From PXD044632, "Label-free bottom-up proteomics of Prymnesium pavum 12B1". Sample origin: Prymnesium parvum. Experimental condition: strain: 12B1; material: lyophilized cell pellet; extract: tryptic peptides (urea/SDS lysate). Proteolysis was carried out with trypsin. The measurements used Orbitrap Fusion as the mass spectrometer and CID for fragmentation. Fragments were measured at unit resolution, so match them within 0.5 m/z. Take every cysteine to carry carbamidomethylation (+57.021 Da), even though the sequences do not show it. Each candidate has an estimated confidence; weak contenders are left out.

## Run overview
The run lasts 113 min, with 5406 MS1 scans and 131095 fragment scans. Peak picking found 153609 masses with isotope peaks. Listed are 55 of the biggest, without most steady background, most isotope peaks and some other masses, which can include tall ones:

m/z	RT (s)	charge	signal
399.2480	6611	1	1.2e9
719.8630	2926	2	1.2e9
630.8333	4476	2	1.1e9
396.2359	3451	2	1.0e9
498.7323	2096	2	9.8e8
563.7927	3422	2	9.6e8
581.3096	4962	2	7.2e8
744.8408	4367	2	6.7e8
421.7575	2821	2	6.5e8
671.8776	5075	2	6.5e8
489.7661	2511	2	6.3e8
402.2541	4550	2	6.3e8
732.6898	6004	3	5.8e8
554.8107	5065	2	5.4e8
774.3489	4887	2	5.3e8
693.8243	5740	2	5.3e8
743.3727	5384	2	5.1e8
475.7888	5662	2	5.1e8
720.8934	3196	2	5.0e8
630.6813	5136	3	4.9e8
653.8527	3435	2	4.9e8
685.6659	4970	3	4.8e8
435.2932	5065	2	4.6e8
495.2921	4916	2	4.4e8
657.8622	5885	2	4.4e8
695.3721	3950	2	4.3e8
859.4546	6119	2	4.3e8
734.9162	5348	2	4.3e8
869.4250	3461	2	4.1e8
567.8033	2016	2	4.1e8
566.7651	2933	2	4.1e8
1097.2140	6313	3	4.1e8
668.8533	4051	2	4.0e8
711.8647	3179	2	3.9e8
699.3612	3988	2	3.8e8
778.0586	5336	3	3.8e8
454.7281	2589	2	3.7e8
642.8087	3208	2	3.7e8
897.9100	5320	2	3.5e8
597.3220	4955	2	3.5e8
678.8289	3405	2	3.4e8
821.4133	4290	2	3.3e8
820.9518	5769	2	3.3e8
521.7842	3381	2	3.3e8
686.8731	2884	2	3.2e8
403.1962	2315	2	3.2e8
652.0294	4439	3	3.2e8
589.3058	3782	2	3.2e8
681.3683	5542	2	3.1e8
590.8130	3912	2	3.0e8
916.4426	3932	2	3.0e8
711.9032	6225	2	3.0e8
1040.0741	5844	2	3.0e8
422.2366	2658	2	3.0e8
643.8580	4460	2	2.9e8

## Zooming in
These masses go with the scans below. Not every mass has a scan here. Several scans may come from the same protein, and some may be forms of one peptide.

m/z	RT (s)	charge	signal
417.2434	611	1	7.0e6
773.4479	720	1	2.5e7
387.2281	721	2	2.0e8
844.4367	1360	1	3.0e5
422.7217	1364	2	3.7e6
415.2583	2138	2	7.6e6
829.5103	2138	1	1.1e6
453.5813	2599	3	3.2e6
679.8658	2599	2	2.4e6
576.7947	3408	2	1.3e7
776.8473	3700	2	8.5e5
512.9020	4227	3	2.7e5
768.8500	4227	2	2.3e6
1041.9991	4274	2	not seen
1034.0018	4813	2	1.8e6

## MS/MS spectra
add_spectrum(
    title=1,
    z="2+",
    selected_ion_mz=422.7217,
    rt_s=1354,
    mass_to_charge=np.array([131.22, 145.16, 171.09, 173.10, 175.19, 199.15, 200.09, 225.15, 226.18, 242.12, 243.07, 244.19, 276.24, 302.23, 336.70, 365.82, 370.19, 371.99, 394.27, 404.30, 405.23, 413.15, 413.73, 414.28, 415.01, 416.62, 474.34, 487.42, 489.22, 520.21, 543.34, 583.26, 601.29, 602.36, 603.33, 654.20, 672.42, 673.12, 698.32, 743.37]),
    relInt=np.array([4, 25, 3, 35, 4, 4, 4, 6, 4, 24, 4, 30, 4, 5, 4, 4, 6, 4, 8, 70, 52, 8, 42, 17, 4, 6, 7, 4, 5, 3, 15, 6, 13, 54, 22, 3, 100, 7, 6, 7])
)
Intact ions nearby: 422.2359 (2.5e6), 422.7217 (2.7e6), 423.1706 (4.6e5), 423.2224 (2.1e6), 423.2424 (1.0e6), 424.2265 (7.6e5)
Peptide call: TAEEGLPK
Confidence: 0.99
Other contenders: none found
Protein: Malate dehydrogenase (AB1Y20_018325, A0AB34JRL4)
Fragment annotation: y2 at 244.19; y4 at 414.28; y5 at 543.34; y6 at 672.42; y6^2 at 336.70; y7 at 743.37; b2 at 173.10; b3 at 302.23; b6 at 601.29; b7 at 698.32; b4-H2O at 413.15; b6-H2O at 583.26; a2 at 145.16; parent-H2O^2 at 413.73

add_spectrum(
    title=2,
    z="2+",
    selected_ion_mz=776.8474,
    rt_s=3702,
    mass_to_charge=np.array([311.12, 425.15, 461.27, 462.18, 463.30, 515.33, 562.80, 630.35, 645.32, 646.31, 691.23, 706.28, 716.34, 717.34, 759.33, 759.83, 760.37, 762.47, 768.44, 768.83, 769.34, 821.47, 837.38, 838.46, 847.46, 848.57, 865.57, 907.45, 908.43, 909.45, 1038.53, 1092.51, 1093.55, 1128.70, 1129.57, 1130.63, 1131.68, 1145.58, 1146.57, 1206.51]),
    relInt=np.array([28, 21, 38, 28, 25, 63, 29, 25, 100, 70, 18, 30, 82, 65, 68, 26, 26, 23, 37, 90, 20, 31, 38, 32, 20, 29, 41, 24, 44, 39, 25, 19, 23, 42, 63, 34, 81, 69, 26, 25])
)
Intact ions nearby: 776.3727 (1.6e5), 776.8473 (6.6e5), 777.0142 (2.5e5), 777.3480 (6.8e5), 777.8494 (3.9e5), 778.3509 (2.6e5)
Peptide call: M(ox)YNPALMAPSPGCK
Confidence: 0.90
Other contenders: none found
Protein: Malate dehydrogenase (AB1Y20_018325, A0AB34JRL4)
Fragment annotation: y4 at 461.27; y6 at 645.32; y7 at 716.34; y8 at 847.46; y11 at 1128.70; b2 at 311.12; b3 at 425.15; b6 at 706.28; b7 at 837.38; b8 at 908.43; b10 at 1092.51; parent-NH3^2 at 768.83

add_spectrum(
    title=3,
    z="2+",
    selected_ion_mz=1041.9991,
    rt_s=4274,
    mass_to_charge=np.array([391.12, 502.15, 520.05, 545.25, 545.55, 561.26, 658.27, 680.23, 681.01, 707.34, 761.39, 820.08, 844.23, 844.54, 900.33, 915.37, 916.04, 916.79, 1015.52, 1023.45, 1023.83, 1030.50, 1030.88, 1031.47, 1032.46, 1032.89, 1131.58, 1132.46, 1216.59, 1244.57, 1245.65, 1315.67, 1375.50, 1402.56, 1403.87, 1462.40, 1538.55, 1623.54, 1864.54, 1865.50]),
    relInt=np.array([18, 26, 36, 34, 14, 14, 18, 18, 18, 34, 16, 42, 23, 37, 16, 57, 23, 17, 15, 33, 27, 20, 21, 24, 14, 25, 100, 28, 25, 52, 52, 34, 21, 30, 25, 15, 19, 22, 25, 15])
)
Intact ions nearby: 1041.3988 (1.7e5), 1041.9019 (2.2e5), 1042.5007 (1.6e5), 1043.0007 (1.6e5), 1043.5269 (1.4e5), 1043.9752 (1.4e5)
Peptide call: ANVPLSVSVGESDPDAPPM(ox)GK
Confidence: 0.90
Other contenders: none found
Protein: Mg-protoporphyrin IX chelatase (AB1Y20_000090, A0AB34K4W5)
Fragment annotation: y5 at 545.25; y10 at 1030.50; y12 at 1216.59; y13 at 1315.67; y13^2 at 658.27; y14 at 1402.56; y18^2 at 900.33; b16 at 1538.55; parent-H2O^2 at 1032.89

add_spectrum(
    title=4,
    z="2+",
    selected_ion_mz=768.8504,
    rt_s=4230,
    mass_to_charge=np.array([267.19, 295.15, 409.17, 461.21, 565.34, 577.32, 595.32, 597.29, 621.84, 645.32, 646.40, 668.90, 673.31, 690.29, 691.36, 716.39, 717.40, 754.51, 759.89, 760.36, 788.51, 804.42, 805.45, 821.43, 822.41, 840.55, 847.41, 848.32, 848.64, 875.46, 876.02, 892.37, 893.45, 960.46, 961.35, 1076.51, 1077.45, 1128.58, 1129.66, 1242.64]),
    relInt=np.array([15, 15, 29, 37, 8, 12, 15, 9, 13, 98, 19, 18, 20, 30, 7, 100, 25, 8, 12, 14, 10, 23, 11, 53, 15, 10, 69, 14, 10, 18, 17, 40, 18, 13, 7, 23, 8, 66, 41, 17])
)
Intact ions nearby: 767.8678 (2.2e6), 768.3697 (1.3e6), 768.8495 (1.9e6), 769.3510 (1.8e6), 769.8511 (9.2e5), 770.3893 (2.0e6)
Relative to scan 2, this peptide measures about 15.99 Da lighter. Shared peaks include that scan's y4, y6, y7, y8 and y11. Shifted by that mass: scan 2's b2 to 295.15, b3 to 409.17, b6 to 690.29, b7 to 821.43, b8 to 892.37.
Peptide call: MYNPALMAPSPGCK
Confidence: 0.99
Other contenders: none found
Protein: Malate dehydrogenase (AB1Y20_018325, A0AB34JRL4)
Fragment annotation: y4 at 461.21; y6 at 645.32; y7 at 716.39; y8 at 847.41; y9 at 960.46; y11 at 1128.58; y12 at 1242.64; y12^2 at 621.84; b2 at 295.15; b3 at 409.17; b5 at 577.32; b6 at 690.29; b7 at 821.43; b8 at 892.37; b10 at 1076.51; b6-NH3 at 673.31; b7-NH3 at 804.42; b8-NH3 at 875.46; a2 at 267.19; parent-H2O^2 at 759.89; y6 M+1 at 646.40; b6 M+1 at 691.36; y7 M+1 at 717.40; b7-NH3 M+1 at 805.45; b7 M+1 at 822.41; y8 M+1 at 848.32; b8 M+1 at 893.45; y9 M+1 at 961.35; b10 M+1 at 1077.45; y11 M+1 at 1129.66

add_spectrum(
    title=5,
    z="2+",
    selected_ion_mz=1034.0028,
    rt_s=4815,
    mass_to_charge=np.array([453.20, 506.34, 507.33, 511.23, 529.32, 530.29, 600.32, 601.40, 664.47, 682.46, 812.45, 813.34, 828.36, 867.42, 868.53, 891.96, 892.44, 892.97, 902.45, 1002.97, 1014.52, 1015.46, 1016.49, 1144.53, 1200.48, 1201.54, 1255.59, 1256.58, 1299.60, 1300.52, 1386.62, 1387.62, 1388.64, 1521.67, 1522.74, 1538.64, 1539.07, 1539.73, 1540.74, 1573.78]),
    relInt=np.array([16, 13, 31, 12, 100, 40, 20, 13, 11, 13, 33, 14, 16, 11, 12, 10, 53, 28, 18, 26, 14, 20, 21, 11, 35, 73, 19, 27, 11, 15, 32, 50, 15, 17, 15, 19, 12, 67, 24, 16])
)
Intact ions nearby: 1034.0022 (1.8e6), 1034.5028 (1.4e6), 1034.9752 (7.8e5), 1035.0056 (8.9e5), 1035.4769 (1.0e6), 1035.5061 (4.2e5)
Compared with scan 3, this peptide measures about 15.99 Da lighter. The peaks in common include that scan's b16. Moved by the same mass: that scan's y5 to 529.32, y10 to 1014.52, y12 to 1200.48, y13 to 1299.60, y14 to 1386.62.
Peptide call: ANVPLSVSVGESDPDAPPMGK
Confidence: 0.90
Other contenders: none found
Protein: Mg-protoporphyrin IX chelatase (AB1Y20_000090, A0AB34K4W5)
Fragment annotation: y5 at 529.32; y6 at 600.32; y8 at 812.45; y10 at 1014.52; y12 at 1200.48; y13 at 1299.60; y14 at 1386.62; y18^2 at 891.96; b9 at 867.42; b13 at 1255.59; b16 at 1538.64; y5-H2O at 511.23; b7-NH3 at 664.47; b16-NH3 at 1521.67; y5 M+1 at 530.29; y8 M+1 at 813.34; b16-NH3 M+1 at 1522.74

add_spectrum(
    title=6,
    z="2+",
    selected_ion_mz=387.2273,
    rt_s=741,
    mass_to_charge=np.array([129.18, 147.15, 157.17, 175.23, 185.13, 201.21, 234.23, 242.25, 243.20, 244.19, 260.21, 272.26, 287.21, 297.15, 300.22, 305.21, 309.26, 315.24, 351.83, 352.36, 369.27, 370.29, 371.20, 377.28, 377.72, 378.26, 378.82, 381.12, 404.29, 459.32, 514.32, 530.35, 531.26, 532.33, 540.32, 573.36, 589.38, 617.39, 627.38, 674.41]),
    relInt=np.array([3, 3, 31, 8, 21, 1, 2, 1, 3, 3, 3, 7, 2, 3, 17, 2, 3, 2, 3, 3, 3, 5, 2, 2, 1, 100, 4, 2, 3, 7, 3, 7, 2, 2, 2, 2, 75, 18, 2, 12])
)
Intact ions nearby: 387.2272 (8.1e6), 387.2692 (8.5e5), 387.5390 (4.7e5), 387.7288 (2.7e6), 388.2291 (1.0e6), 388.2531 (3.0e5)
Peptide call: AIGQVASK
Confidence: 0.99
Other contenders: none found
Protein: Mg-protoporphyrin IX chelatase (AB1Y20_000090, A0AB34K4W5)
Fragment annotation: y1 at 147.15; y2 at 234.23; y3 at 305.21; y4 at 404.29; y6 at 589.38; y7^2 at 351.83; b2 at 185.13; b4 at 370.29; b6 at 540.32; b7 at 627.38; y1-H2O at 129.18; y5-H2O at 514.32; a2 at 157.17; parent-H2O^2 at 378.26; b4 M+1 at 371.20

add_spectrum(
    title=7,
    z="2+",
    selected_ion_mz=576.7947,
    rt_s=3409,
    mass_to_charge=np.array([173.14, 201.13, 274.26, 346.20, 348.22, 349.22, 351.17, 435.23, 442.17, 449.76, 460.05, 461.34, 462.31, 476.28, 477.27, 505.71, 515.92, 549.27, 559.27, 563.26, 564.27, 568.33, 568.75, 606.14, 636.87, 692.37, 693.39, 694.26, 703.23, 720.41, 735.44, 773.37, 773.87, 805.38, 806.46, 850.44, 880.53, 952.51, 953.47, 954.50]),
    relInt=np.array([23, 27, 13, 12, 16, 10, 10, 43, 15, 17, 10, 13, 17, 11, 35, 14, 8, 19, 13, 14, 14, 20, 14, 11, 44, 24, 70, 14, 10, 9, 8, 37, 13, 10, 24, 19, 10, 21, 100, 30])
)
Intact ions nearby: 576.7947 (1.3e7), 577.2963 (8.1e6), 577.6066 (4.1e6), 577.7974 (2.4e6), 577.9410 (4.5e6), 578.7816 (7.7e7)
Peptide call: TVFIESSDVR
Confidence: 0.99
Other contenders: none found
Protein: Mg-protoporphyrin IX chelatase (AB1Y20_000090, A0AB34K4W5)
Fragment annotation: y2 at 274.26; y4 at 476.28; y5 at 563.26; y6 at 692.37; y7 at 805.38; y8 at 952.51; b2 at 201.13; b3 at 348.22; b4 at 461.34; a2 at 173.14

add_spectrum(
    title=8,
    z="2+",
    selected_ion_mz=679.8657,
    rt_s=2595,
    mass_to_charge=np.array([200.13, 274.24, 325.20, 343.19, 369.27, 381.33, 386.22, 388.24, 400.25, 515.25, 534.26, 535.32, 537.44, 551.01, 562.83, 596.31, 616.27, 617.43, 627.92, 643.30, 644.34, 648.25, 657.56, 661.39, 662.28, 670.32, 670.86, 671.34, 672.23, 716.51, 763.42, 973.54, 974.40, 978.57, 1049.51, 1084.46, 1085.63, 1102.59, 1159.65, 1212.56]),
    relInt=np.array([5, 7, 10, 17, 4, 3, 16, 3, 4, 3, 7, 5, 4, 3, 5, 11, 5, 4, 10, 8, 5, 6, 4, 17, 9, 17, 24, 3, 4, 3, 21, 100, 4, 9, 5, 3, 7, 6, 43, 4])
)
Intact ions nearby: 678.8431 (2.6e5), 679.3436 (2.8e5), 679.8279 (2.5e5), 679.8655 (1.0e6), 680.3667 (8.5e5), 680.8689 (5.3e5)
Peptide call: AKGEPLPEGVAYK
Confidence: 0.99
Other contenders: none found
Protein: Malate dehydrogenase (AB1Y20_018325, A0AB34JRL4)
Fragment annotation: y3 at 381.33; y5 at 537.44; y7 at 763.42; y9 at 973.54; y10 at 1102.59; y11 at 1159.65; b2 at 200.13; b4 at 386.22; b6 at 596.31; b10 at 978.57; b11 at 1049.51; b12 at 1212.56; y6-H2O at 648.25; y10-NH3 at 1085.63; b4-NH3 at 369.27; parent-H2O^2 at 670.86; y9 M+1 at 974.40

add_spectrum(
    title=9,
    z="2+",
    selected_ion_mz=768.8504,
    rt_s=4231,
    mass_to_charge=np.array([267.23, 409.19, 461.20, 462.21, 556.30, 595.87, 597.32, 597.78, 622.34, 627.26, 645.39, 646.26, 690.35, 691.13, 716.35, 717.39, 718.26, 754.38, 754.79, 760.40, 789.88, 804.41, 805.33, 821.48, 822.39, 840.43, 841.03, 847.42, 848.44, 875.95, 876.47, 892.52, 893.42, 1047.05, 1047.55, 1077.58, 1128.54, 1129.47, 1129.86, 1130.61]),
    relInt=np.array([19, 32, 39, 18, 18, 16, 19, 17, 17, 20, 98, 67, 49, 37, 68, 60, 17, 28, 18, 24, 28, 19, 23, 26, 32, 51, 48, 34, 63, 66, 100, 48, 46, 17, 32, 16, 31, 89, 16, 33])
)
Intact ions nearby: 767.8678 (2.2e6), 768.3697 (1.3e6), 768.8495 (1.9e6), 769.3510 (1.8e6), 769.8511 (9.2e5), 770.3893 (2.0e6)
The same precursor as scan 4 and at about the same time. Shared peaks include that scan's b6, b7, b8, y4, y6, y7, y8 and y11.
Peptide call: MYNPALMAPSPGCK
Confidence: 0.90
Other contenders: none found
Protein: Malate dehydrogenase (AB1Y20_018325, A0AB34JRL4)
Fragment annotation: y4 at 461.20; y6 at 645.39; y7 at 716.35; y8 at 847.42; y11 at 1128.54; b3 at 409.19; b6 at 690.35; b7 at 821.48; b8 at 892.52; y6-H2O at 627.26; b7-NH3 at 804.41; a2 at 267.23

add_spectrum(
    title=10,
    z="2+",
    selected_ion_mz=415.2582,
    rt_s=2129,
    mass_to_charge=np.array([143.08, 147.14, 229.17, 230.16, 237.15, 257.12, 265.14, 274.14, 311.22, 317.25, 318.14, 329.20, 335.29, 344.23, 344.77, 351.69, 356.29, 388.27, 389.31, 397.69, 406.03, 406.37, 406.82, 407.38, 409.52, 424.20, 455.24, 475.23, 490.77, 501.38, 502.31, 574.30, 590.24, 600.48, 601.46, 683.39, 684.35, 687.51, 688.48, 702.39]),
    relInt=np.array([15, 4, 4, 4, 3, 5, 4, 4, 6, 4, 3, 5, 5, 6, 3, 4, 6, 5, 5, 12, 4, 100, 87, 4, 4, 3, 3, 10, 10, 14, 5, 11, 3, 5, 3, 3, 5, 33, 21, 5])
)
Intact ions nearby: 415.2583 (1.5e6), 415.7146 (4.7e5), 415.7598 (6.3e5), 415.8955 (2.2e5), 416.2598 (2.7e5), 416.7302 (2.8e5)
Peptide call: AASVIAAVK
Confidence: 0.99
Other contenders: none found
Protein: Malate dehydrogenase (AB1Y20_018325, A0AB34JRL4)
Fragment annotation: y1 at 147.14; y3 at 317.25; y4 at 388.27; y5 at 501.38; y6 at 600.48; y7 at 687.51; y7^2 at 344.23; b2 at 143.08; b3 at 230.16; b4 at 329.20; b8 at 683.39; y2-NH3 at 229.17; b4-H2O at 311.22; b5-H2O at 424.20; parent-H2O^2 at 406.37; y5 M+1 at 502.31

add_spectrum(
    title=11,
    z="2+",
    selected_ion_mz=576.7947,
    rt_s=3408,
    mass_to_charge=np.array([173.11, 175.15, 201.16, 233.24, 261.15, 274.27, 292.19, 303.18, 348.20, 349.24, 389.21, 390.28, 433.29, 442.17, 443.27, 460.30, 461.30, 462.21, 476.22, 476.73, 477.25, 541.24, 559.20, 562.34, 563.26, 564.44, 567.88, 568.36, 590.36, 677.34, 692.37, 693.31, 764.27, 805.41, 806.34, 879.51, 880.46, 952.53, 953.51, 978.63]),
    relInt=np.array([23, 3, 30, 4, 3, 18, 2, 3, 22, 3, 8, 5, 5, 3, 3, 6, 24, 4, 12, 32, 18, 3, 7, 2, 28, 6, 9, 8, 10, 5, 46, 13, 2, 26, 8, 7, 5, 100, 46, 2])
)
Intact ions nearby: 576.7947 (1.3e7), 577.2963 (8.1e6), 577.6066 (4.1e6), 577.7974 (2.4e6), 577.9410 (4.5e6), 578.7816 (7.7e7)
The same precursor as scan 7 and at about the same time. Recurring here: that scan's b3, b4, y2, y4, y5, y6, y7 and y8.
Peptide call: TVFIESSDVR
Confidence: 0.99
Other contenders: none found
Protein: Mg-protoporphyrin IX chelatase (AB1Y20_000090, A0AB34K4W5)
Fragment annotation: y1 at 175.15; y2 at 274.27; y3 at 389.21; y4 at 476.22; y5 at 563.26; y6 at 692.37; y7 at 805.41; y8 at 952.53; y8^2 at 476.73; b2 at 201.16; b3 at 348.20; b4 at 461.30; b5 at 590.36; b6 at 677.34; b7 at 764.27; b8 at 879.51; b9 at 978.63; b4-H2O at 443.27; a2 at 173.11; a4 at 433.29; a5 at 562.34; parent-H2O^2 at 567.88; b4 M+1 at 462.21; y5 M+1 at 564.44; y6 M+1 at 693.31; y7 M+1 at 806.34; b8 M+1 at 880.46; y8 M+1 at 953.51

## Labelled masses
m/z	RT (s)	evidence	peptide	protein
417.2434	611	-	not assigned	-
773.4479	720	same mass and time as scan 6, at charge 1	AIGQVASK	Mg-protoporphyrin IX chelatase (A0AB34K4W5)
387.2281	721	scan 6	AIGQVASK	Mg-protoporphyrin IX chelatase (A0AB34K4W5)
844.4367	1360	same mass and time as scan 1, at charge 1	TAEEGLPK	Malate dehydrogenase (A0AB34JRL4)
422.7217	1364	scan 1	TAEEGLPK	Malate dehydrogenase (A0AB34JRL4)
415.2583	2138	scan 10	AASVIAAVK	Malate dehydrogenase (A0AB34JRL4)
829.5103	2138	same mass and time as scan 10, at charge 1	AASVIAAVK	Malate dehydrogenase (A0AB34JRL4)
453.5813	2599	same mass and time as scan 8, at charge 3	AKGEPLPEGVAYK	Malate dehydrogenase (A0AB34JRL4)
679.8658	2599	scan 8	AKGEPLPEGVAYK	Malate dehydrogenase (A0AB34JRL4)
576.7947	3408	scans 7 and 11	TVFIESSDVR	Mg-protoporphyrin IX chelatase (A0AB34K4W5)
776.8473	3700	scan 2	M(ox)YNPALMAPSPGCK	Malate dehydrogenase (A0AB34JRL4)
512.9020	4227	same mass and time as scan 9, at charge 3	MYNPALMAPSPGCK	Malate dehydrogenase (A0AB34JRL4)
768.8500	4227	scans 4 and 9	MYNPALMAPSPGCK	Malate dehydrogenase (A0AB34JRL4)
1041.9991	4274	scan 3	ANVPLSVSVGESDPDAPPM(ox)GK	Mg-protoporphyrin IX chelatase (A0AB34K4W5)
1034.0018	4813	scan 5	ANVPLSVSVGESDPDAPPMGK	Mg-protoporphyrin IX chelatase (A0AB34K4W5)

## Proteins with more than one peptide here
- Scans 1, 2, 4, 8, 9 and 10: 4 peptides of Malate dehydrogenase (AB1Y20_018325, A0AB34JRL4). These scans cover residues 73-86, 214-226, 305-313 and 352-359 of its 359 residues.
- Scans 3, 5, 6, 7 and 11: 3 peptides of Mg-protoporphyrin IX chelatase (AB1Y20_000090, A0AB34K4W5). These scans cover residues 550-559, 678-698 and 756-763 of its 770 residues.